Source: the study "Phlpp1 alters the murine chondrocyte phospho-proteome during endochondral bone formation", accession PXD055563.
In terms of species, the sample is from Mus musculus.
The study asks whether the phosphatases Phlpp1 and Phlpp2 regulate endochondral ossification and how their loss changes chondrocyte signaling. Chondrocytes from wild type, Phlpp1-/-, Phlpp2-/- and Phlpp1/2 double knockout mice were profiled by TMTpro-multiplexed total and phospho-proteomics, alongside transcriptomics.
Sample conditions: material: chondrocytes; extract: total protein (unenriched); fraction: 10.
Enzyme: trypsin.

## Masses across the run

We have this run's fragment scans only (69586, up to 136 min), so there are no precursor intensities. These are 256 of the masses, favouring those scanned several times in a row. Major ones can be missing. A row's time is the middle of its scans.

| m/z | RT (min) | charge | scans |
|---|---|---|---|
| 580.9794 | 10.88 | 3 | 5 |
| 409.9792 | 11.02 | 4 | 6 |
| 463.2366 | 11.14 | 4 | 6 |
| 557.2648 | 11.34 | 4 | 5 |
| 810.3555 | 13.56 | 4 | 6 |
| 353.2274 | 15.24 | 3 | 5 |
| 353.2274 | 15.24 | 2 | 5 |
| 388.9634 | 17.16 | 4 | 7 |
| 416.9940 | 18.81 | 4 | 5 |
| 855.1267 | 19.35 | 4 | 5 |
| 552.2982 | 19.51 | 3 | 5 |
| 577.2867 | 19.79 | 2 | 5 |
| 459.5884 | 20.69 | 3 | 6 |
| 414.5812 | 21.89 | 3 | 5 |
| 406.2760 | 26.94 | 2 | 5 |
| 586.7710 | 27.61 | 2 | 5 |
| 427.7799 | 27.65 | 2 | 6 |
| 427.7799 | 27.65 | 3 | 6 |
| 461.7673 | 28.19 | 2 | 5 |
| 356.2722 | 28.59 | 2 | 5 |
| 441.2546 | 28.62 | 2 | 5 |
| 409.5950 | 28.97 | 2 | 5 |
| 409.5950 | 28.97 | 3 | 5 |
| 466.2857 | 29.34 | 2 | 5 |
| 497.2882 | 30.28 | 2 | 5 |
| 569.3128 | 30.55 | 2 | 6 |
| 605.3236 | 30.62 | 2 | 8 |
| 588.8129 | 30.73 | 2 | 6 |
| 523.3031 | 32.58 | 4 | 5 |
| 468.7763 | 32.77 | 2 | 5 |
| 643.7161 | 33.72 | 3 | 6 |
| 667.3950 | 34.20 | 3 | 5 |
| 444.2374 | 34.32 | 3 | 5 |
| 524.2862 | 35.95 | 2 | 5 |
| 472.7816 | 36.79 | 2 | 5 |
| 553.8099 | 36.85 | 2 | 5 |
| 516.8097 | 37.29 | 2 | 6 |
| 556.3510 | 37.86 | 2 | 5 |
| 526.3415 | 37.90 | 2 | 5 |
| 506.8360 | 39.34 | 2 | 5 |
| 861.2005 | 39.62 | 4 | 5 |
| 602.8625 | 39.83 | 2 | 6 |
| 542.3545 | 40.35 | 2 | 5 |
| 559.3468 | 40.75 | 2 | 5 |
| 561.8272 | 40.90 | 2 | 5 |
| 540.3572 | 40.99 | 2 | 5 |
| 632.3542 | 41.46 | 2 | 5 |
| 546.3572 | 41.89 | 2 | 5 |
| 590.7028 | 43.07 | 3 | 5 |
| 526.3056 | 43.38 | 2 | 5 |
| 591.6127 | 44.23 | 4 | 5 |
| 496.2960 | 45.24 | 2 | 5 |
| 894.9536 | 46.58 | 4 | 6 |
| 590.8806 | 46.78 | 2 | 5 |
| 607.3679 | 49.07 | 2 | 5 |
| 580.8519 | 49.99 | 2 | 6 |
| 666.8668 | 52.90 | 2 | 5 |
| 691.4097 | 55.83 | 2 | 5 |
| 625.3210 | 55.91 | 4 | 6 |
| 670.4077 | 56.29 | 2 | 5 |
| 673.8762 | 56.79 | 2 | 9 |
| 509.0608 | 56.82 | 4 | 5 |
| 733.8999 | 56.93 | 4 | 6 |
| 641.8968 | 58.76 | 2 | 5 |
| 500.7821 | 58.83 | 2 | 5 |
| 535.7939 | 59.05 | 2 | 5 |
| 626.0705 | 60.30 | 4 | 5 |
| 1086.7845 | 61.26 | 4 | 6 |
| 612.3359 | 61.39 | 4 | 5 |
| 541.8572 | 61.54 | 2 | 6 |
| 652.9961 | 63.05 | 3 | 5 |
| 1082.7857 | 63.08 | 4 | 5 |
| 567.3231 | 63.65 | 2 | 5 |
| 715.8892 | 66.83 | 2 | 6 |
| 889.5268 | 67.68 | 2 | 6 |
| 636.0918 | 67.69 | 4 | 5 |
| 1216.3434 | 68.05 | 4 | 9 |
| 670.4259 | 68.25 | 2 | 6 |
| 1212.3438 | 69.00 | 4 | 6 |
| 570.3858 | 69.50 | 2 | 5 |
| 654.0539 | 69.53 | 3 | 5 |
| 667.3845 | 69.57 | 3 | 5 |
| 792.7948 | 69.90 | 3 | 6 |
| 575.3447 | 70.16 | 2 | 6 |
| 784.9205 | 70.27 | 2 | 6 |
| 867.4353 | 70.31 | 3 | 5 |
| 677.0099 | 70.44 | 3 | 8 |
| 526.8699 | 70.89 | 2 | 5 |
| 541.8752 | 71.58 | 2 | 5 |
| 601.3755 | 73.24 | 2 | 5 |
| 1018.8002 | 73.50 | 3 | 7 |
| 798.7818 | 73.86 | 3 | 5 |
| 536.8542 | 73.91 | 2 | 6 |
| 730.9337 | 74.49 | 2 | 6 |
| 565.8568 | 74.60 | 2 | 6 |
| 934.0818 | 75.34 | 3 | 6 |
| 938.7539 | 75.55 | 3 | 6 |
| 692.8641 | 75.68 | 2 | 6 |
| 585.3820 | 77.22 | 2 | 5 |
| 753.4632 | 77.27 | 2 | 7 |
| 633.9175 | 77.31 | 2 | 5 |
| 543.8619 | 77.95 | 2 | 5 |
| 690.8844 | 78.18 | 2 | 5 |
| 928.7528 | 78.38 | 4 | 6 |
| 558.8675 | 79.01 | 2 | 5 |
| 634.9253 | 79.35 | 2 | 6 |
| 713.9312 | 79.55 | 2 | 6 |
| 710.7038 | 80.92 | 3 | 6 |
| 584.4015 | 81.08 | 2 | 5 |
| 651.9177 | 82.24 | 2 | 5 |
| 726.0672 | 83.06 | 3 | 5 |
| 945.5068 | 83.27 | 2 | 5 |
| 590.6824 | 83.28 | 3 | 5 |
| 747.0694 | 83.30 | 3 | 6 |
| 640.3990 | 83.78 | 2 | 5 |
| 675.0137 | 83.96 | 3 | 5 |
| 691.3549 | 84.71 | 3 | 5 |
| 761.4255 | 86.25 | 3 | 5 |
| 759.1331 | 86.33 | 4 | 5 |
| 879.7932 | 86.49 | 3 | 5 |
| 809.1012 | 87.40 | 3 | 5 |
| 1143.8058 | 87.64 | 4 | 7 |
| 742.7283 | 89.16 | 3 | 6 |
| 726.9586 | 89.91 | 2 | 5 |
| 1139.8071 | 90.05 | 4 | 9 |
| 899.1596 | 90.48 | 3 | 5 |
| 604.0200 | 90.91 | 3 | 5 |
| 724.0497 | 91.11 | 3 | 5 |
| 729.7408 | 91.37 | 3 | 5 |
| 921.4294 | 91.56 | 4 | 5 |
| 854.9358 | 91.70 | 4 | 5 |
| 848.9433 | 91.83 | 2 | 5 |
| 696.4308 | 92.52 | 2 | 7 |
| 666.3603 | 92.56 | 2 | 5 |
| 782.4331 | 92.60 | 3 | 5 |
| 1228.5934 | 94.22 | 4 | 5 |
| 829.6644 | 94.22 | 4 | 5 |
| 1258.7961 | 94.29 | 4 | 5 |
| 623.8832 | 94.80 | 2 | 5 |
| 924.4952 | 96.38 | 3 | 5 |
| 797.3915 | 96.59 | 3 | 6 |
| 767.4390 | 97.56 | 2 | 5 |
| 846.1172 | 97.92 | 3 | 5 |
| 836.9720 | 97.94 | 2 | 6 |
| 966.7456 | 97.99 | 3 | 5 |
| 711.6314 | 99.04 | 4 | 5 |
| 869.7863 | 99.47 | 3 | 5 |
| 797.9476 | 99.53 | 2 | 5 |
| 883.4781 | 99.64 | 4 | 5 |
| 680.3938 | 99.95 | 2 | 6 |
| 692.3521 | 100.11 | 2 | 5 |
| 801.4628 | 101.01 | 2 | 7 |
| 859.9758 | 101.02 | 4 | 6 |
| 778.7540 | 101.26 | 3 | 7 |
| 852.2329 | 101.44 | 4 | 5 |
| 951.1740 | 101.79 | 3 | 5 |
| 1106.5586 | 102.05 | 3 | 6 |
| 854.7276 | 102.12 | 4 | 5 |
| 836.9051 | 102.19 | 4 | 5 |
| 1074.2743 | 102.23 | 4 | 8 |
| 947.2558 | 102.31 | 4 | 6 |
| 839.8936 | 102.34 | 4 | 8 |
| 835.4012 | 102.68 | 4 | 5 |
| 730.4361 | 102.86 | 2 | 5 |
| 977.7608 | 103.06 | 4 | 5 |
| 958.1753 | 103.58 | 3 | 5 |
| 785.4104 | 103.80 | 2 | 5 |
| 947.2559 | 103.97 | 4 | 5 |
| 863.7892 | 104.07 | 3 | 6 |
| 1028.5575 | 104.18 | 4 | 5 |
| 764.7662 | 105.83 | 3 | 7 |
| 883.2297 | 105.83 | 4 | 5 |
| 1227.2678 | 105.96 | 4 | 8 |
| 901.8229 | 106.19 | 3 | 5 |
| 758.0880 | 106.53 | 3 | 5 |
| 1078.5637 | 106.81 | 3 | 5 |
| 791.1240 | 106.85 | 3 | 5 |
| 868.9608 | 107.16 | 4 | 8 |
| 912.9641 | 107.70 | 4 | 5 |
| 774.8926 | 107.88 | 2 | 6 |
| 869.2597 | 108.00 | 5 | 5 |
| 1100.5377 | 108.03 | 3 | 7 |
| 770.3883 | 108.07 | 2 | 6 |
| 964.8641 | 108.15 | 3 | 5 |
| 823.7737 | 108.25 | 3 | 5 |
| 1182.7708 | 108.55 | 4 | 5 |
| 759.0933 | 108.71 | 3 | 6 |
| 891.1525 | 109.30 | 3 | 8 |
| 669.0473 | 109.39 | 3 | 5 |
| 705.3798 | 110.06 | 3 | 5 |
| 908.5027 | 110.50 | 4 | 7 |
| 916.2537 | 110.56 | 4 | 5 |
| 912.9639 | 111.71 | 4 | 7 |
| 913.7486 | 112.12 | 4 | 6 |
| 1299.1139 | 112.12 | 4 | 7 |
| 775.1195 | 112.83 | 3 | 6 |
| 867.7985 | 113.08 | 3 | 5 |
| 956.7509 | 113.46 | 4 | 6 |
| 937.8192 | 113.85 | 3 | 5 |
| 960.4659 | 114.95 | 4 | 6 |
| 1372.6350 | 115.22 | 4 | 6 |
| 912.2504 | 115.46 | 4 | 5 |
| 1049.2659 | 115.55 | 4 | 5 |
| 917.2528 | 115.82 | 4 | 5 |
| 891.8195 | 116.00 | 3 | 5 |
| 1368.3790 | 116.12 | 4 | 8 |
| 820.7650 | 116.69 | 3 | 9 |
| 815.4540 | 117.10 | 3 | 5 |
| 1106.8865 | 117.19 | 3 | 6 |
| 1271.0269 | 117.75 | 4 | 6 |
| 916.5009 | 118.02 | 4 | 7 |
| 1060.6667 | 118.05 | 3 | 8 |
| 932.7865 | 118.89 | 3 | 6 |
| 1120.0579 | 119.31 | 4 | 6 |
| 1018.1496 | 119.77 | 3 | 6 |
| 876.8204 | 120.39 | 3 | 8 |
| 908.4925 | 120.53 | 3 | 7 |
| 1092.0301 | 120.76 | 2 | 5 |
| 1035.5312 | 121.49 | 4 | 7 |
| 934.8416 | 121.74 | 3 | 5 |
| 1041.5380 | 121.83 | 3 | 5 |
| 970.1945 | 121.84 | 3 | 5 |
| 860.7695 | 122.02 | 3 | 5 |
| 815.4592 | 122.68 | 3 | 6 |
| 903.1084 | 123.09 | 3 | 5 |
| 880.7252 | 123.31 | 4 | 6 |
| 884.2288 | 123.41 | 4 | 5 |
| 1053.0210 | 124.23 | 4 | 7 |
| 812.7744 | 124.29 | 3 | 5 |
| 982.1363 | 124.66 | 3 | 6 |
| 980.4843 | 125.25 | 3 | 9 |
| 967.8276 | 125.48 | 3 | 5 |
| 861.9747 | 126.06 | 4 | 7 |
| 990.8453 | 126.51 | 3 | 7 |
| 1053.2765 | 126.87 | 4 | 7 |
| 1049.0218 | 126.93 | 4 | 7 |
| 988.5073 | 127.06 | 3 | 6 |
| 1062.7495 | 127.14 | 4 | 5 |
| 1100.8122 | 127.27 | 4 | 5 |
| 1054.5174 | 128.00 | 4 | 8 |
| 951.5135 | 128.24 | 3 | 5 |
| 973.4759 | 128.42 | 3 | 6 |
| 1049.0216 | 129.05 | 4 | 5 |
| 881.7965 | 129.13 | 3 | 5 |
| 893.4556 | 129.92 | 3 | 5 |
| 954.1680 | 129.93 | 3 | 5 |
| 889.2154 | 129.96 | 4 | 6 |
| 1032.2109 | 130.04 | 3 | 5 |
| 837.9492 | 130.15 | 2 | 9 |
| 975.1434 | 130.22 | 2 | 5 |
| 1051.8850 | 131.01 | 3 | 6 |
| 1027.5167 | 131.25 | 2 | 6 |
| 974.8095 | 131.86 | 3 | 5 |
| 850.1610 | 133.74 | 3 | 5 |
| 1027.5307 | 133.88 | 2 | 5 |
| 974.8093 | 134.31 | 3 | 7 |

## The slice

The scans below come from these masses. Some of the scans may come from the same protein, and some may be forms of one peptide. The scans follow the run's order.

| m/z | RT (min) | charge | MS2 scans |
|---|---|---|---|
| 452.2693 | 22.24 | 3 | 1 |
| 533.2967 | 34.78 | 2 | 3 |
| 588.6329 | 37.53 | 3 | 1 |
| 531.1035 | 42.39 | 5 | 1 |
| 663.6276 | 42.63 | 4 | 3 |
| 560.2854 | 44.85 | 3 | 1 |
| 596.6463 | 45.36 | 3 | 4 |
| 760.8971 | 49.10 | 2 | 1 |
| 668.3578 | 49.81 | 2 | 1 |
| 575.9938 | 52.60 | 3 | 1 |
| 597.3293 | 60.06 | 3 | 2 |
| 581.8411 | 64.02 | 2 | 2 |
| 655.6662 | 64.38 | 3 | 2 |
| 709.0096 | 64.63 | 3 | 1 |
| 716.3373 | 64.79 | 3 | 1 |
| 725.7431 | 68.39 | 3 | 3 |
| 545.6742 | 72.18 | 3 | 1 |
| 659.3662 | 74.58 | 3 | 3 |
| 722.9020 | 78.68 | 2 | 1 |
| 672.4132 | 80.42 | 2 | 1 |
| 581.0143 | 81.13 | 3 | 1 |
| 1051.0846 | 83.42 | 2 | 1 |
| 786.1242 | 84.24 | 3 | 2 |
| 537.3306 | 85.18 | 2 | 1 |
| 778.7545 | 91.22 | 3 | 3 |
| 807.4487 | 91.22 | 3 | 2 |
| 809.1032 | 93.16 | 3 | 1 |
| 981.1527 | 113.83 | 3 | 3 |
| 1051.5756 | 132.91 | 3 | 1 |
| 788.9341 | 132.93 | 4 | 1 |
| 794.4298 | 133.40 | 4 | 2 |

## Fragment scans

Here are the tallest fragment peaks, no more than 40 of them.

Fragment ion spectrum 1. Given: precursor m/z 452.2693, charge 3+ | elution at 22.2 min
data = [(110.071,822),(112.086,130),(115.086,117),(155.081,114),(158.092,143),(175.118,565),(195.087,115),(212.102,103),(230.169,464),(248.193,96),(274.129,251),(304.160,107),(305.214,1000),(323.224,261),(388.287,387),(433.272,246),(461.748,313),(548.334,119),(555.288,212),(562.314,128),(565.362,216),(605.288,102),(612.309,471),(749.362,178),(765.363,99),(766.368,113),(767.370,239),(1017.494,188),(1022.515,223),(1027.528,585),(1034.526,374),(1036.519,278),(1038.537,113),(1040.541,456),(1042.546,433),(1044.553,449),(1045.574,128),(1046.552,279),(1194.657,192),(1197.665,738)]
ID: (+304.21)-GAEK(+304.21)ADR
Estimated probability: 0.25
Identified fragments:
m/z 175.12: y1
m/z 433.27: b2
m/z 562.31: b3
m/z 158.09: y1-NH3
m/z 112.09: Imm-R-NH3
m/z 305.21: intact tag

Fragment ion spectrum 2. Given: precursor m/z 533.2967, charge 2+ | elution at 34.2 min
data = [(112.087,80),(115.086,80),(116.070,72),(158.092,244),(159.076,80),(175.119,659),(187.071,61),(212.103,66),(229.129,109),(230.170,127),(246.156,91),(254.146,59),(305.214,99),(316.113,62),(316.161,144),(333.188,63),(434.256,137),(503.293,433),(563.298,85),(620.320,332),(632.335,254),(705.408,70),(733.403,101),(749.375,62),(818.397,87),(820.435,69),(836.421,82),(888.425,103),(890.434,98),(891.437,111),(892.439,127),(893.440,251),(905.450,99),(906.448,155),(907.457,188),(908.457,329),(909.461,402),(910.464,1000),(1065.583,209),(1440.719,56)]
ID: (+304.21)-EEGLSAR
Estimated probability: 0.99
Identified fragments:
m/z 175.12: y1
m/z 246.16: y2
m/z 333.19: y3
m/z 503.29: y5
m/z 632.34: y6
m/z 434.26: b1
m/z 563.30: b2
m/z 620.32: b3
m/z 733.40: b4
m/z 820.44: b5
m/z 158.09: y1-NH3
m/z 229.13: y2-NH3
m/z 316.16: y3-NH3
m/z 705.41: a4
m/z 1065.58: parent
m/z 112.09: Imm-R-NH3
m/z 305.21: intact tag

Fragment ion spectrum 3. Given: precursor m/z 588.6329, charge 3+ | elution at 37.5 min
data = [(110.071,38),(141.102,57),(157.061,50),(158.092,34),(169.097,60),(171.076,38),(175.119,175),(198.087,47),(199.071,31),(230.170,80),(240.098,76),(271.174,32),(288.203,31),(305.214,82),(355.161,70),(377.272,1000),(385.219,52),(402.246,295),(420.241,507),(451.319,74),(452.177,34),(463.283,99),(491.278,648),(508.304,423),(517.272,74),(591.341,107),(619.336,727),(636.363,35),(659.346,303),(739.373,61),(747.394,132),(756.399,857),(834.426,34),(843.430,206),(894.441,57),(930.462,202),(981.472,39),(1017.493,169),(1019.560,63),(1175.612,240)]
ID: (+304.21)-DAQQSSSPAADNLR
Estimated probability: 0.99
Identified fragments:
m/z 175.12: y1
m/z 288.20: y2
m/z 402.25: y3
m/z 517.27: y4
m/z 659.35: y6
m/z 756.40: y7
m/z 843.43: y8
m/z 930.46: y9
m/z 1017.49: y10
m/z 420.24: b1
m/z 491.28: b2
m/z 619.34: b3
m/z 747.39: b4
m/z 834.43: b5
m/z 158.09: y1-NH3
m/z 271.17: y2-NH3
m/z 385.22: y3-NH3
m/z 739.37: y7-NH3
m/z 463.28: a2
m/z 591.34: a3
m/z 141.10: int(PA-CO)
m/z 169.10: int(PA)
m/z 355.16: int(PAAD)
m/z 305.21: intact tag

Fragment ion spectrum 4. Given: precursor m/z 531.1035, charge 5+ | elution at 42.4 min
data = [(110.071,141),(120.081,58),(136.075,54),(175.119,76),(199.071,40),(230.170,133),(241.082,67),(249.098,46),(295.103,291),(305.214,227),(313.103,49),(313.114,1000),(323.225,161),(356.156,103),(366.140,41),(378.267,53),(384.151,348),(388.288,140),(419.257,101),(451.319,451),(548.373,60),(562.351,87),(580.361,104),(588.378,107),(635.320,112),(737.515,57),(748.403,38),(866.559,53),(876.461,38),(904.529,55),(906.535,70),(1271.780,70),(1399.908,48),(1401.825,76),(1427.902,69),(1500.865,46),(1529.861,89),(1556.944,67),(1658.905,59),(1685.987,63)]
ID: (+304.21)-K(+304.21)EEK(+304.21)EEEEQEK(+304.21)
Estimated probability: 0.99
Identified fragments:
m/z 451.32: y1
m/z 580.36: y2
m/z 737.52: b1
m/z 866.56: b2
m/z 1427.90: b4
m/z 1556.94: b5
m/z 1685.99: b6
m/z 562.35: y2-H2O
m/z 1399.91: a4
m/z 305.21: intact tag

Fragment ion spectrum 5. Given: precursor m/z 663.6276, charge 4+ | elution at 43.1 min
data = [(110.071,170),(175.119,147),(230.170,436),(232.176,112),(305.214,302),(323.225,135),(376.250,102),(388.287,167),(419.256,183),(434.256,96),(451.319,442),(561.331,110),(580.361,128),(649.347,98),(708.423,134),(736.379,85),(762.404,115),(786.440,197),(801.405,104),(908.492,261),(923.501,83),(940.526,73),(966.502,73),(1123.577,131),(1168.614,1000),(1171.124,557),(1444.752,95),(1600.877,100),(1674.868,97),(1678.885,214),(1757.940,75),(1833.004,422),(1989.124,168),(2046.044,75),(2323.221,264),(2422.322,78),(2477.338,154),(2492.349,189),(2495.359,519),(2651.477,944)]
ID: (+304.21)-K(+304.21)EEK(+304.21)EEEEQEK(+304.21)
Estimated probability: 0.90
Identified fragments:
m/z 451.32: y1
m/z 580.36: y2
m/z 708.42: y3
m/z 966.50: y5
m/z 2651.48: parent
m/z 305.21: intact tag

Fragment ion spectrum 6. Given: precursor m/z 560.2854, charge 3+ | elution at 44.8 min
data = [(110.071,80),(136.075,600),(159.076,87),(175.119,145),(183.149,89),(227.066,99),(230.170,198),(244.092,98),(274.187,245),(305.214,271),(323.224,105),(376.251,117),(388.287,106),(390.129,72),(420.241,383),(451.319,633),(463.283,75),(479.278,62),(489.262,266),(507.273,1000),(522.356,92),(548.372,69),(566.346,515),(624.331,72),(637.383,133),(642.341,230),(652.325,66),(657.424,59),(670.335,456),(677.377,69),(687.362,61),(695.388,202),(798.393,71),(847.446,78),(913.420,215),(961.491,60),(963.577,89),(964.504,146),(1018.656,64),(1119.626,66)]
ID: (+304.21)-N(+0.98)SYQDAEDK(+304.21)
Estimated probability: 0.99
Identified fragments:
m/z 451.32: y1
m/z 566.35: y2
m/z 695.39: y3
m/z 420.24: b1
m/z 507.27: b2
m/z 670.34: b3
m/z 798.39: b4
m/z 913.42: b5
m/z 677.38: y3-H2O
m/z 489.26: b2-H2O
m/z 652.33: b3-H2O
m/z 479.28: a2
m/z 642.34: a3
m/z 244.09: int(QD)
m/z 136.08: Imm-Y
m/z 305.21: intact tag

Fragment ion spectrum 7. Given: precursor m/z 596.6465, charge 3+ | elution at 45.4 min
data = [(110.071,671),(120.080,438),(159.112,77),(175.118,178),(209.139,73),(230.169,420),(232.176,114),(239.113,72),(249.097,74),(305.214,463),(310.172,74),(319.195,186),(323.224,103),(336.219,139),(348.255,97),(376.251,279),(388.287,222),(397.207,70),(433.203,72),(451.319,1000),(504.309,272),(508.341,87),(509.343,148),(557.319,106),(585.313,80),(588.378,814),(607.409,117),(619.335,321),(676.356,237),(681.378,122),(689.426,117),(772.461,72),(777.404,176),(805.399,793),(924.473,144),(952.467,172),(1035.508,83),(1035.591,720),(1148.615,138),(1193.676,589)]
ID: (+304.21)-AQN(+0.98)GEFM(+15.99)THK(+304.21)
Estimated probability: 0.99
Identified fragments:
m/z 451.32: y1
m/z 588.38: y2
m/z 689.43: y3
m/z 376.25: b1
m/z 504.31: b2
m/z 619.34: b3
m/z 676.36: b4
m/z 805.40: b5
m/z 952.47: b6
m/z 772.46: y4-CH4SO
m/z 1035.51: b7-CH4SO
m/z 348.26: a1
m/z 777.40: a5
m/z 924.47: a6
m/z 239.11: int(TH)
m/z 110.07: Imm-H
m/z 120.08: Imm-F
m/z 305.21: intact tag

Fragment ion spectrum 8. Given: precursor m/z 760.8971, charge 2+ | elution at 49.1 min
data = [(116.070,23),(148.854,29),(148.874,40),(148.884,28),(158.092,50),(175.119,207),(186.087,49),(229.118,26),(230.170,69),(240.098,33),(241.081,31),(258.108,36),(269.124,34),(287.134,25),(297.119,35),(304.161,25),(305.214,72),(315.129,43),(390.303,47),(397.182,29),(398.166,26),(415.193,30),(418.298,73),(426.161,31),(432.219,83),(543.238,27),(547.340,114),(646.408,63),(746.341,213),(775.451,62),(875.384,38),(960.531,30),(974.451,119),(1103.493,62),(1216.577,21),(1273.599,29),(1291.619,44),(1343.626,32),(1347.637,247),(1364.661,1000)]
ID: (+304.21)-LEVEGQEQER
Estimated probability: 0.99
Identified fragments:
m/z 175.12: y1
m/z 304.16: y2
m/z 432.22: y3
m/z 746.34: y6
m/z 875.38: y7
m/z 974.45: y8
m/z 1103.49: y9
m/z 418.30: b1
m/z 547.34: b2
m/z 646.41: b3
m/z 775.45: b4
m/z 960.53: b6
m/z 158.09: y1-NH3
m/z 287.13: y2-NH3
m/z 415.19: y3-NH3
m/z 390.30: a1
m/z 297.12: int(EGQ-H2O)
m/z 315.13: int(EGQ)
m/z 305.21: intact tag

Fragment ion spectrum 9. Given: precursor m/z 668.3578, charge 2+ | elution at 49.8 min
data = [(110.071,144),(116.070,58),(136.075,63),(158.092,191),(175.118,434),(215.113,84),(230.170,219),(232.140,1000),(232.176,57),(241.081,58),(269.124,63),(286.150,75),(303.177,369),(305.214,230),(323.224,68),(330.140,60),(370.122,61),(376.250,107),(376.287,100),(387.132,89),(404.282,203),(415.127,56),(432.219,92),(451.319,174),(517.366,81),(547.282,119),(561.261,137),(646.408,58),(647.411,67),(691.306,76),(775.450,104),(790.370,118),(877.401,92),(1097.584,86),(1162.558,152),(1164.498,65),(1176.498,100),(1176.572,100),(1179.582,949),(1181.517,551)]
ID: (+304.21)-VLEEEEQR
Estimated probability: 0.99
Identified fragments:
m/z 175.12: y1
m/z 303.18: y2
m/z 432.22: y3
m/z 561.26: y4
m/z 404.28: b1
m/z 517.37: b2
m/z 646.41: b3
m/z 775.45: b4
m/z 158.09: y1-NH3
m/z 286.15: y2-NH3
m/z 376.29: a1
m/z 305.21: intact tag

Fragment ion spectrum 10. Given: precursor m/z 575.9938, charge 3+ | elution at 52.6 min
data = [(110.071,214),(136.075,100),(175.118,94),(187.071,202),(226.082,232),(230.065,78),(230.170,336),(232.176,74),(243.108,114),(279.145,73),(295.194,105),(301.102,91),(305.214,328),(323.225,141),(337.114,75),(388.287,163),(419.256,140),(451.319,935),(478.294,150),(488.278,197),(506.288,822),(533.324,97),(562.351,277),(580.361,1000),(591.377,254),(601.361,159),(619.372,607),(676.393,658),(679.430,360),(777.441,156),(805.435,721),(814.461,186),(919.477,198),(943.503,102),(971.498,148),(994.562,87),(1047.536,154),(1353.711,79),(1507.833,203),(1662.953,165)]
ID: (+304.21)-GGSLGENQVEK(+304.21)
Estimated probability: 0.99
Identified fragments:
m/z 451.32: y1
m/z 580.36: y2
m/z 679.43: y3
m/z 419.26: b2
m/z 506.29: b3
m/z 619.37: b4
m/z 676.39: b5
m/z 805.44: b6
m/z 919.48: b7
m/z 1047.54: b8
m/z 562.35: y2-H2O
m/z 488.28: b3-H2O
m/z 601.36: b4-H2O
m/z 478.29: a3
m/z 591.38: a4
m/z 777.44: a6
m/z 187.07: int(GE)
m/z 243.11: int(NQ)
m/z 305.21: intact tag

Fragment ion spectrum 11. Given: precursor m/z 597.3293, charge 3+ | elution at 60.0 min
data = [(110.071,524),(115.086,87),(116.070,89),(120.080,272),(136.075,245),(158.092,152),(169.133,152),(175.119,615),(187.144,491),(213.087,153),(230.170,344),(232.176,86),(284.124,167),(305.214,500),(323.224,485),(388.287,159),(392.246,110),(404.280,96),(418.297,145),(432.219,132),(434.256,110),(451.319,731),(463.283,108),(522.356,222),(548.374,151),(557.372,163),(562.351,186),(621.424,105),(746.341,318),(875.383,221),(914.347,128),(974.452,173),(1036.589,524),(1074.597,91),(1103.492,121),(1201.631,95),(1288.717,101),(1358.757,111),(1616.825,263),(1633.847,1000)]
Against scan 8, the neutral mass is about 269.19 Da heavier. The peaks in common include that scan's b1, y1, y3, y6, y7, y8 and y9.
ID: (+304.21)-LRLEVEGQEQER
Estimated probability: 0.99
Identified fragments:
m/z 175.12: y1
m/z 432.22: y3
m/z 746.34: y6
m/z 875.38: y7
m/z 974.45: y8
m/z 1103.49: y9
m/z 418.30: b1
m/z 1358.76: b9
m/z 158.09: y1-NH3
m/z 557.37: b2-NH3
m/z 305.21: intact tag

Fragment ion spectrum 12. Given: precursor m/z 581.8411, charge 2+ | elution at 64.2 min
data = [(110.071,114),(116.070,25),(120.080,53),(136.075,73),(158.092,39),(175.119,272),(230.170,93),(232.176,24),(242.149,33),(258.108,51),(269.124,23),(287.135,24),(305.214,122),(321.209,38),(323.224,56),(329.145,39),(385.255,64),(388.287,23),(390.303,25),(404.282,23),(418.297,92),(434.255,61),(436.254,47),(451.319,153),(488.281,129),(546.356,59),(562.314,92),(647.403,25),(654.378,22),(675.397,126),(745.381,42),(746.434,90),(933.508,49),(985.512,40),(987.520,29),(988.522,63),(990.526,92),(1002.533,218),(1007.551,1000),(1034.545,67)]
ID: (+304.21)-LQEALER
Estimated probability: 0.98
Identified fragments:
m/z 175.12: y1
m/z 488.28: y4
m/z 745.38: y6
m/z 418.30: b1
m/z 546.36: b2
m/z 675.40: b3
m/z 746.43: b4
m/z 158.09: y1-NH3
m/z 287.14: y2-NH3
m/z 390.30: a1
m/z 647.40: a3
m/z 329.15: int(QEA)
m/z 305.21: intact tag

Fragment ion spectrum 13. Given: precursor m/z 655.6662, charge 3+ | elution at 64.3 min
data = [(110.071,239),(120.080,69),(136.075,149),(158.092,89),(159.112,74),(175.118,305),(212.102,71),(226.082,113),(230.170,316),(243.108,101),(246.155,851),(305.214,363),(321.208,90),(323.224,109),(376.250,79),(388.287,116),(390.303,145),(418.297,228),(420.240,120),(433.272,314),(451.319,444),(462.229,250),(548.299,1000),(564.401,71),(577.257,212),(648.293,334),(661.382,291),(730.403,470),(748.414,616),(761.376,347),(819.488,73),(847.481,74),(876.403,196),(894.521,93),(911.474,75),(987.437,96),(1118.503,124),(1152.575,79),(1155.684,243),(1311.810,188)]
ID: (+304.21)-QDLSVNQDLADTDAR
Estimated probability: 0.99
Identified fragments:
m/z 175.12: y1
m/z 246.16: y2
m/z 462.23: y4
m/z 577.26: y5
m/z 648.29: y6
m/z 761.38: y7
m/z 876.40: y8
m/z 1118.50: y10
m/z 433.27: b1
m/z 548.30: b2
m/z 661.38: b3
m/z 748.41: b4
m/z 847.48: b5
m/z 158.09: y1-NH3
m/z 987.44: y9-NH3
m/z 730.40: b4-H2O
m/z 819.49: a5
m/z 243.11: int(NQ)
m/z 305.21: intact tag

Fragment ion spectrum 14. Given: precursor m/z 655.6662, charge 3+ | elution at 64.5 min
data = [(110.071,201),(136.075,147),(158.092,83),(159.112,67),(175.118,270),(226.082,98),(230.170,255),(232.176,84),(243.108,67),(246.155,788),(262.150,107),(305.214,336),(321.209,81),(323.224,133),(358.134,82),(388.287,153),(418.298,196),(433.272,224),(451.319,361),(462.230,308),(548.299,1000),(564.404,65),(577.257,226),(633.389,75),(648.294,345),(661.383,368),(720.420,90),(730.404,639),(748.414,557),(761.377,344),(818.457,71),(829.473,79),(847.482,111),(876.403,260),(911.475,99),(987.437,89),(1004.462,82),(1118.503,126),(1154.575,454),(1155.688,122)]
The same precursor as scan 13 and at about the same time. Recurring here: scan 13's y1, y2, y4, y5, y6, y7, y8 and y10.
ID: (+304.21)-QDLSVNQDLADTDAR
Estimated probability: 0.99
Identified fragments:
m/z 175.12: y1
m/z 246.16: y2
m/z 462.23: y4
m/z 577.26: y5
m/z 648.29: y6
m/z 761.38: y7
m/z 876.40: y8
m/z 1004.46: y9
m/z 1118.50: y10
m/z 433.27: b1
m/z 548.30: b2
m/z 661.38: b3
m/z 748.41: b4
m/z 847.48: b5
m/z 158.09: y1-NH3
m/z 987.44: y9-NH3
m/z 730.40: b4-H2O
m/z 829.47: b5-H2O
m/z 633.39: a3
m/z 720.42: a4
m/z 243.11: int(NQ)
m/z 358.13: int(NQD)
m/z 305.21: intact tag

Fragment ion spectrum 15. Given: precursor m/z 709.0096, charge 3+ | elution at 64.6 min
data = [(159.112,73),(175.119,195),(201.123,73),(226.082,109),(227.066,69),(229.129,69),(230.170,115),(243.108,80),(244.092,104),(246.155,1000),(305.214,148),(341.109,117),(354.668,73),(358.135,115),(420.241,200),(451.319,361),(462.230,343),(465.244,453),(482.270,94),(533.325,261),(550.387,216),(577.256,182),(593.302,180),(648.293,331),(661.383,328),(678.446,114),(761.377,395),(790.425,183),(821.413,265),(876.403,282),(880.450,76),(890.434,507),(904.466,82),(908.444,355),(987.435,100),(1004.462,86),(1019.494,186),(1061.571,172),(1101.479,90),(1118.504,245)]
Relative to scan 13, the neutral mass is about 160.03 Da heavier. Recurring here: that scan's y1, y2, y4, y5, y6, y7, y8 and y10. Shifted by that mass: scan 13's b1 to 593.30 (b2 here), b3 to 821.41 (b4 here), b4 to 908.44 (b5 here).
ID: (+304.21)-C(+57.02)QDLSVNQDLADTDAR
Estimated probability: 0.99
Identified fragments:
m/z 175.12: y1
m/z 246.16: y2
m/z 462.23: y4
m/z 577.26: y5
m/z 648.29: y6
m/z 761.38: y7
m/z 876.40: y8
m/z 1004.46: y9
m/z 1118.50: y10
m/z 465.24: b1
m/z 593.30: b2
m/z 821.41: b4
m/z 908.44: b5
m/z 229.13: y2-NH3
m/z 987.44: y9-NH3
m/z 1101.48: y10-NH3
m/z 890.43: b5-H2O
m/z 880.45: a5
m/z 201.12: int(LS)
m/z 243.11: int(NQ)
m/z 244.09: int(QD)
m/z 358.14: int(NQD)
m/z 305.21: intact tag
Likely also present: (+304.21)-DIQENDEEAVQVK(+304.21) (3+), giving y1 451.32, b2 533.33, y2 550.39, b3 661.38, y3 678.45, b4 790.43, b5 904.47, b6 1019.49

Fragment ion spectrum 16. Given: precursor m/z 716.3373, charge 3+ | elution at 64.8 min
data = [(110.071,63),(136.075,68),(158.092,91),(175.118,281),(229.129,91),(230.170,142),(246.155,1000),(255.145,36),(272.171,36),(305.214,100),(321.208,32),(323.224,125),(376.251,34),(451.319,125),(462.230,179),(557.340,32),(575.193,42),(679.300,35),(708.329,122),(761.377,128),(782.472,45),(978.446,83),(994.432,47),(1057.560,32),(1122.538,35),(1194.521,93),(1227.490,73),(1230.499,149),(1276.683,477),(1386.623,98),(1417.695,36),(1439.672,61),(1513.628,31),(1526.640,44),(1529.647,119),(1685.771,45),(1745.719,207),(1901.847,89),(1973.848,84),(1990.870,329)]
ID: (+304.21)-C(+57.02)QDLSVNQDLADTDAR and a sodium ion in place of a proton (+21.982 Da), position not fixed by the fragments
Estimated probability: 0.40
Identified fragments:
m/z 175.12: y1
m/z 246.16: y2
m/z 462.23: y4
m/z 761.38: y7
m/z 1417.70: y13
m/z 1386.62: b9
m/z 1685.77: b12
m/z 1901.85: b14
m/z 158.09: y1-NH3
m/z 229.13: y2-NH3
m/z 305.21: intact tag

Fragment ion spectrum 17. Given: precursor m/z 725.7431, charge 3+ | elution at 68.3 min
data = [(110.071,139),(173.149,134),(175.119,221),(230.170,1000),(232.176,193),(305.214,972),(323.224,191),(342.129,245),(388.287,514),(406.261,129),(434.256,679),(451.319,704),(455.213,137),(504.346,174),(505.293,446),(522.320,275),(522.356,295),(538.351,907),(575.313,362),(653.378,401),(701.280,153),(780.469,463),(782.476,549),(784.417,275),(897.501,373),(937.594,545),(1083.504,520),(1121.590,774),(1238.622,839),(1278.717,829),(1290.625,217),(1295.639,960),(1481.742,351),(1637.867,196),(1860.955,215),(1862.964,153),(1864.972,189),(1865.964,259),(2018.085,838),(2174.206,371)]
ID: (+304.21)-EAK(+304.21)PDELMDSK(+304.21)
Estimated probability: 0.50
Close rivals: (+304.21)-EAK(+304.21)PEDLMDSK(+304.21) (prob. 0.40)
Another sequence also explains some of the peaks.
Identified fragments (top candidate):
m/z 451.32: y1
m/z 538.35: y2
m/z 653.38: y3
m/z 784.42: y4
m/z 897.50: y5
m/z 1238.62: y8
m/z 434.26: b1
m/z 505.29: b2
m/z 937.59: b3
m/z 1278.72: b6
m/z 1637.87: b9
m/z 406.26: a1
m/z 342.13: int(PDE)
m/z 455.21: int(PDEL)
m/z 701.28: int(PDELMD)
m/z 305.21: intact tag

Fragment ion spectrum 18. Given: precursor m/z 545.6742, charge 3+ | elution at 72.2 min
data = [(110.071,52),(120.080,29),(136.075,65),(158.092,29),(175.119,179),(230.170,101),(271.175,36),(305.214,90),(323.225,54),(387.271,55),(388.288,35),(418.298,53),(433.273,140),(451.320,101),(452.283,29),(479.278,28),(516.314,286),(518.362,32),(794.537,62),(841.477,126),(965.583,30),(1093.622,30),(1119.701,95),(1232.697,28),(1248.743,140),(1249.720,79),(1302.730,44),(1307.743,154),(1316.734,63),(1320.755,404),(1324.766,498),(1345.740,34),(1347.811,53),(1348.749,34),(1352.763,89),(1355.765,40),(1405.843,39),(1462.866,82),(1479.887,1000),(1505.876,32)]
ID: (+304.21)-GK(+304.21)PLDEVLR
Estimated probability: 0.99
Identified fragments:
m/z 175.12: y1
m/z 387.27: y3
m/z 516.31: y4
m/z 841.48: y7
m/z 794.54: b2
m/z 1119.70: b5
m/z 1248.74: b6
m/z 1347.81: b7
m/z 158.09: y1-NH3
m/z 271.18: y2-NH3
m/z 305.21: intact tag

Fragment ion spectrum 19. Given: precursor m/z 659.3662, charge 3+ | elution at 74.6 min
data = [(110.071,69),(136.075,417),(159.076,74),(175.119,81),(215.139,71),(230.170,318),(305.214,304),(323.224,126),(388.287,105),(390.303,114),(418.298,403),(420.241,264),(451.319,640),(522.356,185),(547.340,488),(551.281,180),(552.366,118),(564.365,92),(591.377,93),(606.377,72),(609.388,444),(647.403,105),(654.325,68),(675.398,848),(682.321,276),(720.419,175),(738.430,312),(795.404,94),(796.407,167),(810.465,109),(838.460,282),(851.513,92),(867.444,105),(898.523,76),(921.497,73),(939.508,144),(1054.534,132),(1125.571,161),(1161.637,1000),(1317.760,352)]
ID: (+304.21)-LEQYTN(+0.98)AIEGTK(+304.21)
Estimated probability: 0.99
Identified fragments:
m/z 451.32: y1
m/z 552.37: y2
m/z 609.39: y3
m/z 738.43: y4
m/z 851.51: y5
m/z 418.30: b1
m/z 547.34: b2
m/z 675.40: b3
m/z 838.46: b4
m/z 939.51: b5
m/z 1054.53: b6
m/z 1125.57: b7
m/z 591.38: y3-H2O
m/z 720.42: y4-H2O
m/z 921.50: b5-H2O
m/z 390.30: a1
m/z 647.40: a3
m/z 810.47: a4
m/z 159.08: int(GT)
m/z 136.08: Imm-Y
m/z 305.21: intact tag

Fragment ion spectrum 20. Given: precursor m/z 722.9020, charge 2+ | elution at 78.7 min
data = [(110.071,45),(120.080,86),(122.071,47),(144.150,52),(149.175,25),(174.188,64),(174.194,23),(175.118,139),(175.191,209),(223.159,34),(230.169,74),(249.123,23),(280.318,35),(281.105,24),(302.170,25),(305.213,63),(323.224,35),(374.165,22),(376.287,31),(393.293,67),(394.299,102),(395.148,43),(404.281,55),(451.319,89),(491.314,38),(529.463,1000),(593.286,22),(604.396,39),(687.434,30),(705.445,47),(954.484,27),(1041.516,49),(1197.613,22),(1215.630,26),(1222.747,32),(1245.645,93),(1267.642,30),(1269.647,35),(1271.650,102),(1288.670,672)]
ID: (+304.21)-VSLTFTTSER
Estimated probability: 0.99
Identified fragments:
m/z 175.12: y1
m/z 593.29: y5
m/z 954.48: y8
m/z 1041.52: y9
m/z 404.28: b1
m/z 491.31: b2
m/z 604.40: b3
m/z 705.45: b4
m/z 374.17: y3-NH3
m/z 687.43: b4-H2O
m/z 376.29: a1
m/z 120.08: Imm-F
m/z 305.21: intact tag

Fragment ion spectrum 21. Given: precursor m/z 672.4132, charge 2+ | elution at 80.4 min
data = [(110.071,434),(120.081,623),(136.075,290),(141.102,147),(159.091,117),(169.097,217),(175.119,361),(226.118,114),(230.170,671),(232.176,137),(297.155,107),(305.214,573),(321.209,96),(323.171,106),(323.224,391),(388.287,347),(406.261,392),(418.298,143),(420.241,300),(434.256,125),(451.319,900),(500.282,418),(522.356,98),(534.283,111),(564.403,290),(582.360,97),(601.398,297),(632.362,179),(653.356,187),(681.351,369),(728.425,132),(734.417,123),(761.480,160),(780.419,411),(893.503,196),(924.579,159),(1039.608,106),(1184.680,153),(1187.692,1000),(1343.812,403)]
ID: (+304.21)-DGGFVLK(+304.21)
Estimated probability: 0.95
Identified fragments:
m/z 451.32: y1
m/z 564.40: y2
m/z 924.58: y6
m/z 420.24: b1
m/z 534.28: b3
m/z 681.35: b4
m/z 780.42: b5
m/z 893.50: b6
m/z 653.36: a4
m/z 1343.81: parent
m/z 120.08: Imm-F
m/z 305.21: intact tag

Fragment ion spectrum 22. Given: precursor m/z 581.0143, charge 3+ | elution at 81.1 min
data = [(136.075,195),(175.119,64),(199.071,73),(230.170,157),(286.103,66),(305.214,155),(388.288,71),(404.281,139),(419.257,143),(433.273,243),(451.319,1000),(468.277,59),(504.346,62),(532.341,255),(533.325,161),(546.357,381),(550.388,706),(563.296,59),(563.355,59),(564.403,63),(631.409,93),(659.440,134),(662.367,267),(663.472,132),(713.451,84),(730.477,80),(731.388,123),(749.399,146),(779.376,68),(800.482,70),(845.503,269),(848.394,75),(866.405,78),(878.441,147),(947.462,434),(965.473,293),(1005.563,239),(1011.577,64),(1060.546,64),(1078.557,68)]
ID: (+304.21)-VEESESLIVK(+304.21)
Estimated probability: 0.99
Identified fragments:
m/z 451.32: y1
m/z 550.39: y2
m/z 663.47: y3
m/z 404.28: b1
m/z 533.33: b2
m/z 662.37: b3
m/z 749.40: b4
m/z 878.44: b5
m/z 965.47: b6
m/z 1078.56: b7
m/z 731.39: b4-H2O
m/z 947.46: b6-H2O
m/z 1060.55: b7-H2O
m/z 305.21: intact tag

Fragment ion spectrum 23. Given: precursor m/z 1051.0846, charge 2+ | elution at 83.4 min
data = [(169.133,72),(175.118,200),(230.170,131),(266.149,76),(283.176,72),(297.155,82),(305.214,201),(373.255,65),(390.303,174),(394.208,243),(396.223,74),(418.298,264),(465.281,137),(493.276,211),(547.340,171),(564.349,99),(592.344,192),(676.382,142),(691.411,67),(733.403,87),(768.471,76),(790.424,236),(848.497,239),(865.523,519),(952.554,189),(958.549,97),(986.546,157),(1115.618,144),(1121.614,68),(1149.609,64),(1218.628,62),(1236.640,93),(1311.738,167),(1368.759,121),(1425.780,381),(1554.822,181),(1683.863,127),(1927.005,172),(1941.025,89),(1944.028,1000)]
ID: (+304.21)-LEEGGPVYSPPAQVVVR
Estimated probability: 0.99
Identified fragments:
m/z 175.12: y1
m/z 373.26: y3
m/z 768.47: y7
m/z 865.52: y8
m/z 952.55: y9
m/z 1115.62: y10
m/z 1311.74: y12
m/z 1368.76: y13
m/z 1425.78: y14
m/z 1554.82: y15
m/z 1683.86: y16
m/z 418.30: b1
m/z 547.34: b2
m/z 676.38: b3
m/z 733.40: b4
m/z 790.42: b5
m/z 986.55: b7
m/z 1149.61: b8
m/z 1236.64: b9
m/z 848.50: y8-NH3
m/z 1218.63: b9-H2O
m/z 390.30: a1
m/z 958.55: a7
m/z 1121.61: a8
m/z 266.15: int(PPA)
m/z 297.16: int(PAQ)
m/z 394.21: int(PPAQ)
m/z 396.22: int(PAQV)
m/z 493.28: int(PPAQV)
m/z 592.34: int(PPAQVV)
m/z 305.21: intact tag

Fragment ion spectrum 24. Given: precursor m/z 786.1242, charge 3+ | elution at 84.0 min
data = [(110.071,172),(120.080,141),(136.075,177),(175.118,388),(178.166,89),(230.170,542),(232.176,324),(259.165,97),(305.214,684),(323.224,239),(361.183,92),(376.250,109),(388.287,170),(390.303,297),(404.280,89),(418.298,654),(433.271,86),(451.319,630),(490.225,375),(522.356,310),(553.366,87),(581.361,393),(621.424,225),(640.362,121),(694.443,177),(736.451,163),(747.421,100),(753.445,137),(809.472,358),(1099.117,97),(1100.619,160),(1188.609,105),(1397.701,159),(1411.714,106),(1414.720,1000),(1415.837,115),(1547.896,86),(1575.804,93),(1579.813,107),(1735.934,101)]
ID: (+304.21)-LYIDSYEK(+304.21)DVAK(+304.21)
Estimated probability: 0.99
Identified fragments:
m/z 451.32: y1
m/z 522.36: y2
m/z 621.42: y3
m/z 736.45: y4
m/z 1547.90: y8
m/z 418.30: b1
m/z 581.36: b2
m/z 694.44: b3
m/z 809.47: b4
m/z 1188.61: b7
m/z 1735.93: b9
m/z 390.30: a1
m/z 553.37: a2
m/z 136.08: Imm-Y
m/z 305.21: intact tag

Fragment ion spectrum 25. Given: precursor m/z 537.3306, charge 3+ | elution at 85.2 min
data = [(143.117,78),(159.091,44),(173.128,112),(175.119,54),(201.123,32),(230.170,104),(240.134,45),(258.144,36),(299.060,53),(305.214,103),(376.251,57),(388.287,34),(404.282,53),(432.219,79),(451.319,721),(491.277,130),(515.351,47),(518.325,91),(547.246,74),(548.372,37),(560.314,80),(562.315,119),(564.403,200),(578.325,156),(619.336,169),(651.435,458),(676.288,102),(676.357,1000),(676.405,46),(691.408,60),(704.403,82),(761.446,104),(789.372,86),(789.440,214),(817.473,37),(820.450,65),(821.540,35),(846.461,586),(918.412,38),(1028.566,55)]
ID: (+304.21)-ADAGGLGISIK(+304.21)
Estimated probability: 0.99
Identified fragments:
m/z 451.32: y1
m/z 564.40: y2
m/z 651.44: y3
m/z 821.54: y5
m/z 376.25: b1
m/z 491.28: b2
m/z 562.32: b3
m/z 619.34: b4
m/z 676.36: b5
m/z 789.44: b6
m/z 846.46: b7
m/z 1028.57: b9-H2O
m/z 761.45: a6
m/z 173.13: int(IS-CO)
m/z 201.12: int(IS)
m/z 240.13: int(GIS-H2O)
m/z 258.14: int(GIS)
m/z 305.21: intact tag

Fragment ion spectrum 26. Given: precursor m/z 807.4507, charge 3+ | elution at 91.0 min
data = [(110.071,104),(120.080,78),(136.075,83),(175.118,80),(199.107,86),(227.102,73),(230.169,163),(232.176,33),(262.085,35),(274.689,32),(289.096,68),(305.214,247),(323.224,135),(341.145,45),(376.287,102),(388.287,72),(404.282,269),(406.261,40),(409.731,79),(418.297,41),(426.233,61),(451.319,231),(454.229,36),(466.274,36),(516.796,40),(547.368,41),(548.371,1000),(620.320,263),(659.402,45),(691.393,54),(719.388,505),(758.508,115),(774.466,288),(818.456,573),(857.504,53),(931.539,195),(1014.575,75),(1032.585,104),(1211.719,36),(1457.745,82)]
ID: (+304.21)-GEEVVLTC(+57.02)QVGGLPEPK(+304.21)
Estimated probability: 0.99
Identified fragments:
m/z 451.32: y1
m/z 548.37: y2
m/z 274.69: y2²⁺
m/z 774.47: y4
m/z 620.32: b3
m/z 719.39: b4
m/z 818.46: b5
m/z 931.54: b6
m/z 1032.59: b7
m/z 659.40: y3-H2O
m/z 1014.58: b7-H2O
m/z 691.39: a4
m/z 199.11: int(PE-CO)
m/z 227.10: int(PE)
m/z 262.09: int(TC(+57.02))
m/z 289.10: int(C(+57.02)Q)
m/z 305.21: intact tag

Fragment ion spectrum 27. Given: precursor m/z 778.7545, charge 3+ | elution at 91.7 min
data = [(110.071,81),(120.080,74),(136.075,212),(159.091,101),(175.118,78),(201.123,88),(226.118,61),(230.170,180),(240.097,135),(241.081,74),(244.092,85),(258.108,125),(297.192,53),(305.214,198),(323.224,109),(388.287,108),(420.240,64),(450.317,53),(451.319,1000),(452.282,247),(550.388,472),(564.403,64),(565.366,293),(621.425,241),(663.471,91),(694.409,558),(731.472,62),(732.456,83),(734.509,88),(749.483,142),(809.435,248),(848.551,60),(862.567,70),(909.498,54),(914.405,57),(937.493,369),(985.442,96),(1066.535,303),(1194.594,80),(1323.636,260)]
ID: (+304.21)-FLEN(+0.98)QEQEYVQAVK(+304.21)
Estimated probability: 0.99
Identified fragments:
m/z 451.32: y1
m/z 550.39: y2
m/z 621.43: y3
m/z 749.48: y4
m/z 848.55: y5
m/z 452.28: b1
m/z 565.37: b2
m/z 694.41: b3
m/z 809.44: b4
m/z 937.49: b5
m/z 1066.54: b6
m/z 1194.59: b7
m/z 1323.64: b8
m/z 731.47: y4-H2O
m/z 732.46: y4-NH3
m/z 909.50: a5
m/z 240.10: int(QE-H2O)
m/z 244.09: int(N(+0.98)Q)
m/z 258.11: int(QE)
m/z 120.08: Imm-F
m/z 136.08: Imm-Y
m/z 305.21: intact tag

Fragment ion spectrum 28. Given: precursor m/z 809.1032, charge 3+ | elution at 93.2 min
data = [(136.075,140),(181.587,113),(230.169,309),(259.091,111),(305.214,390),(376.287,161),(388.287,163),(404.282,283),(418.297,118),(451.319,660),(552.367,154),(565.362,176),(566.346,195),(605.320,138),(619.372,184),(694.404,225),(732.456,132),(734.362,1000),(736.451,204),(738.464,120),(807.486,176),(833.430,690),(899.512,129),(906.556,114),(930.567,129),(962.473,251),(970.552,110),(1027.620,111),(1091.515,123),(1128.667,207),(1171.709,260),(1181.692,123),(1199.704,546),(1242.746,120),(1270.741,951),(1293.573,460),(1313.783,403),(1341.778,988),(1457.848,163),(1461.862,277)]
ID: (+304.21)-DGQEVEESDIIVLENK(+304.21)
Estimated probability: 0.99
Identified fragments:
m/z 451.32: y1
m/z 565.36: y2
m/z 694.40: y3
m/z 807.49: y4
m/z 906.56: y5
m/z 605.32: b3
m/z 734.36: b4
m/z 833.43: b5
m/z 962.47: b6
m/z 1091.52: b7
m/z 1293.57: b9
m/z 305.21: intact tag

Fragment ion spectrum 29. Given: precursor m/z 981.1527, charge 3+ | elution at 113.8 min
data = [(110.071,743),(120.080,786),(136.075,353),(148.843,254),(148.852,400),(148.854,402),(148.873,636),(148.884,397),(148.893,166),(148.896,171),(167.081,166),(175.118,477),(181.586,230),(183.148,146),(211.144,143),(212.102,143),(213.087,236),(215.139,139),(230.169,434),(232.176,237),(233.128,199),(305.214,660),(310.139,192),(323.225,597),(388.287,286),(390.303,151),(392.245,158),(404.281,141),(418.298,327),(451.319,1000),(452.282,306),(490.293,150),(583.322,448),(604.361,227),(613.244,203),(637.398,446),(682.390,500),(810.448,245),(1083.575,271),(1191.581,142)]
ID: (+304.21)-FMVQSM(+15.99)FAPPDTSDMEAVWK(+304.21)
Estimated probability: 0.85
Close rivals: (+304.21)-FMVQSMFAPPDTSDM(+15.99)EAVWK(+304.21) (prob. 0.05)
The doubt is over which residue is modified.
Identified fragments (top candidate):
m/z 451.32: y1
m/z 637.40: y2
m/z 452.28: b1
m/z 583.32: b2
m/z 682.39: b3
m/z 810.45: b4
m/z 1191.58: b7
m/z 310.14: int(PPD)
m/z 613.24: int(PPDTSD)
m/z 120.08: Imm-F
m/z 305.21: intact tag

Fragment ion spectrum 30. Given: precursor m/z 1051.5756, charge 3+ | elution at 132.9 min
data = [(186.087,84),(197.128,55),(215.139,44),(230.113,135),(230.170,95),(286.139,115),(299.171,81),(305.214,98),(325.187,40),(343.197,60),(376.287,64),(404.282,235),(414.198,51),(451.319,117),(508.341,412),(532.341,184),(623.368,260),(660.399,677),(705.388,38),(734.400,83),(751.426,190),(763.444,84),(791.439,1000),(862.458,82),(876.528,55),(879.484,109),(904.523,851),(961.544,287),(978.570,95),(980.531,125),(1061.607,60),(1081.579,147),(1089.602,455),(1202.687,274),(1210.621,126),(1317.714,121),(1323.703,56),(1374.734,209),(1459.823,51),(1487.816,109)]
ID: (+304.21)-VQQMIGQIDGLITQLETTQQDGK(+304.21)
Estimated probability: 0.99
Identified fragments:
m/z 451.32: y1
m/z 508.34: y2
m/z 623.37: y3
m/z 751.43: y4
m/z 879.48: y5
m/z 980.53: y6
m/z 1081.58: y7
m/z 1210.62: y8
m/z 1323.70: y9
m/z 404.28: b1
m/z 532.34: b2
m/z 660.40: b3
m/z 791.44: b4
m/z 904.52: b5
m/z 961.54: b6
m/z 1089.60: b7
m/z 1202.69: b8
m/z 1317.71: b9
m/z 1374.73: b10
m/z 1487.82: b11
m/z 734.40: y4-NH3
m/z 862.46: y5-NH3
m/z 376.29: a1
m/z 763.44: a4
m/z 876.53: a5
m/z 1061.61: a7
m/z 1459.82: a11
m/z 186.09: int(GQ)
m/z 197.13: int(IT-H2O)
m/z 215.14: int(IT)
m/z 230.11: int(TQ)
m/z 286.14: int(IDG)
m/z 299.17: int(IGQ)
m/z 325.19: int(ITQ-H2O)
m/z 343.20: int(ITQ)
m/z 414.20: int(GQID)
m/z 305.21: intact tag

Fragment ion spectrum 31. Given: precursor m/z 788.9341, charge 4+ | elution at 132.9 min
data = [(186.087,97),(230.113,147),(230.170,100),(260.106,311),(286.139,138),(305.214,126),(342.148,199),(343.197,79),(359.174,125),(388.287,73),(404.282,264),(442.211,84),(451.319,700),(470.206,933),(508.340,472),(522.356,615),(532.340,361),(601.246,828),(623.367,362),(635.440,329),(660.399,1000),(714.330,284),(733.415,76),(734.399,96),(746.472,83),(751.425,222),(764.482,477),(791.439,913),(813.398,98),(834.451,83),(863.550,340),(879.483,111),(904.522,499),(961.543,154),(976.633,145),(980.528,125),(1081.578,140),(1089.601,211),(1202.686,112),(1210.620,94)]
Same neutral mass as scan 30, in a different charge state and at about the same time. Recurring here: that scan's y1, y2, y3, y4, y5, y6, y7 and y8.
ID: (+304.21)-VQQMIGQIDGLITQLETTQQDGK(+304.21)
Estimated probability: 0.99
Identified fragments:
m/z 451.32: y1
m/z 508.34: y2
m/z 623.37: y3
m/z 751.43: y4
m/z 879.48: y5
m/z 980.53: y6
m/z 1081.58: y7
m/z 1210.62: y8
m/z 404.28: b1
m/z 532.34: b2
m/z 660.40: b3
m/z 791.44: b4
m/z 904.52: b5
m/z 961.54: b6
m/z 1089.60: b7
m/z 1202.69: b8
m/z 733.42: y4-H2O
m/z 734.40: y4-NH3
m/z 186.09: int(GQ)
m/z 230.11: int(TQ)
m/z 260.11: int(QM)
m/z 286.14: int(IDG)
m/z 343.20: int(ITQ)
m/z 305.21: intact tag

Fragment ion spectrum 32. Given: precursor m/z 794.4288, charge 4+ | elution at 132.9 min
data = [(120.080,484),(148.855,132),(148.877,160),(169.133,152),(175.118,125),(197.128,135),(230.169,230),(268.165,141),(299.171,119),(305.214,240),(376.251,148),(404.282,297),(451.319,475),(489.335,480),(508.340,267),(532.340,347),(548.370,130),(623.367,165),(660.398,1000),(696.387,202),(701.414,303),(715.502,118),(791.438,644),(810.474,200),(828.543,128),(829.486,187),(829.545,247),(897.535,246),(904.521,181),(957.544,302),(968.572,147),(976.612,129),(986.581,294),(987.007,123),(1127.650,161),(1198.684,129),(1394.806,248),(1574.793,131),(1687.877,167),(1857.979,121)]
Compared with scan 31, this peptide measures about 21.98 Da heavier. Recurring here: scan 31's b1, b2, b3, b4, b5, y1, y2 and y3.
ID: (+304.21)-VQQMIGQIDGLITQLETTQQDGK(+304.21) plus a sodium ion in place of a proton (+21.982 Da), site not determined
Estimated probability: 0.90
Identified fragments:
m/z 451.32: y1
m/z 508.34: y2
m/z 623.37: y3
m/z 1574.79: y11
m/z 1687.88: y12
m/z 1857.98: y14
m/z 987.01: y15²⁺
m/z 404.28: b1
m/z 532.34: b2
m/z 660.40: b3
m/z 791.44: b4
m/z 904.52: b5
m/z 299.17: int(IGQ)
m/z 305.21: intact tag

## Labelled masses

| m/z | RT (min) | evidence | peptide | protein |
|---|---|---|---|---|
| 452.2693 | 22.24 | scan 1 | (+304.21)-GAEK(+304.21)ADR (only a guess) | Cald1, if the peptide is right |
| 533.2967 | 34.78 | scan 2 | (+304.21)-EEGLSAR | Vapb |
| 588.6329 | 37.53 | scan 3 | (+304.21)-DAQQSSSPAADNLR | Ube4a |
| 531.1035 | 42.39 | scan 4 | (+304.21)-K(+304.21)EEK(+304.21)EEEEQEK(+304.21) | Cald1 |
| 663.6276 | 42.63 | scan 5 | (+304.21)-K(+304.21)EEK(+304.21)EEEEQEK(+304.21) | Cald1 |
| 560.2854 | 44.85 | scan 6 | (+304.21)-N(+0.98)SYQDAEDK(+304.21) | Cald1 |
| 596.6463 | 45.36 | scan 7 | (+304.21)-AQN(+0.98)GEFM(+15.99)THK(+304.21) | Cald1 |
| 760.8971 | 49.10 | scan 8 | (+304.21)-LEVEGQEQER | Cald1 |
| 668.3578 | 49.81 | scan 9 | (+304.21)-VLEEEEQR | Cald1 |
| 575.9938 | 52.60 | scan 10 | (+304.21)-GGSLGENQVEK(+304.21) | Cald1 |
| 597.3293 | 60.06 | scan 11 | (+304.21)-LRLEVEGQEQER | Cald1 |
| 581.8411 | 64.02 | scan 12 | (+304.21)-LQEALER | Cald1 |
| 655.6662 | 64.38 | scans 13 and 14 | (+304.21)-QDLSVNQDLADTDAR | Anxa1 |
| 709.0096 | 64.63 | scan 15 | (+304.21)-C(+57.02)QDLSVNQDLADTDAR | Anxa1 |
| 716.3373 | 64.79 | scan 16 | (+304.21)-C(+57.02)QDLSVNQDLADTDAR plus a sodium ion in place of a proton (+21.982 Da), site not determined (only a guess) | Anxa1, if the peptide is right |
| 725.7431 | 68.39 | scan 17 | (+304.21)-EAK(+304.21)PDELMDSK(+304.21) (uncertain) | Vapa, if the peptide is right |
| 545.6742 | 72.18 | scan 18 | (+304.21)-GK(+304.21)PLDEVLR | Anxa1 |
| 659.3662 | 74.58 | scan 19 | (+304.21)-LEQYTN(+0.98)AIEGTK(+304.21) | Cald1 |
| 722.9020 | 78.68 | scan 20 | (+304.21)-VSLTFTTSER | Obsl1 |
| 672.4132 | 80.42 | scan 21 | (+304.21)-DGGFVLK(+304.21) | Obsl1 |
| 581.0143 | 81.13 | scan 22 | (+304.21)-VEESESLIVK(+304.21) | Obsl1 |
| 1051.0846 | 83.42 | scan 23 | (+304.21)-LEEGGPVYSPPAQVVVR | Letm1 |
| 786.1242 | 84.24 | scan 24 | (+304.21)-LYIDSYEK(+304.21)DVAK(+304.21) | Pgm1 |
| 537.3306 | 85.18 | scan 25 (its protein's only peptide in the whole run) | (+304.21)-ADAGGLGISIK(+304.21) | Snta1 (rests on one peptide) |
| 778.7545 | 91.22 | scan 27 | (+304.21)-FLEN(+0.98)QEQEYVQAVK(+304.21) | Anxa1 |
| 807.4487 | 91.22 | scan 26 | (+304.21)-GEEVVLTC(+57.02)QVGGLPEPK(+304.21) | Obsl1 |
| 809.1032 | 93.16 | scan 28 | (+304.21)-DGQEVEESDIIVLENK(+304.21) | Obsl1 |
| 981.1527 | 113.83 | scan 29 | (+304.21)-FMVQSM(+15.99)FAPPDTSDMEAVWK(+304.21) (site uncertain) | Vapb |
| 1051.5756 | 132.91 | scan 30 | (+304.21)-VQQMIGQIDGLITQLETTQQDGK(+304.21) | Letm1 |
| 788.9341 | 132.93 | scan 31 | (+304.21)-VQQMIGQIDGLITQLETTQQDGK(+304.21) | Letm1 |
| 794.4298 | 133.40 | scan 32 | (+304.21)-VQQMIGQIDGLITQLETTQQDGK(+304.21) with a sodium ion in place of a proton (+21.982 Da) (unlocalised) | Letm1 |

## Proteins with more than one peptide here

- Scans 2 and 29: 2 peptides of Vesicle-associated membrane protein-associated protein B (Vapb, Q9QY76). These scans cover residues 88-107 and 217-223 of its 243 residues.
- Scans 4, 5, 6, 7, 8, 9, 10, 11, 12 and 19: 9 peptides of Caldesmon 1 (Cald1, E9QA15). These scans cover residues 111-117, 175-183, 185-195, 198-208, 268-279, 470-479, 554-561 and 654-665 of its 768 residues. Scan 1 may belong here too.
- Scans 13, 14, 15, 18 and 27: 4 peptides of Annexin A1 (Anxa1, P10107). These scans cover residues 13-26, 89-97 and 189-204 of its 346 residues. Scan 16 may belong here too.
- Scans 20, 21, 22, 26 and 28: 5 peptides of Obscurin-like protein 1 (Obsl1, D3YYU8). These scans cover residues 142-158, 299-305, 724-733, 756-765 and 843-858 of its 1804 residues.
- Scans 23, 30, 31 and 32: 2 peptides of Mitochondrial proton/calcium exchanger protein (Letm1, Q9Z2I0). These scans cover residues 133-149 and 611-633 of its 738 residues.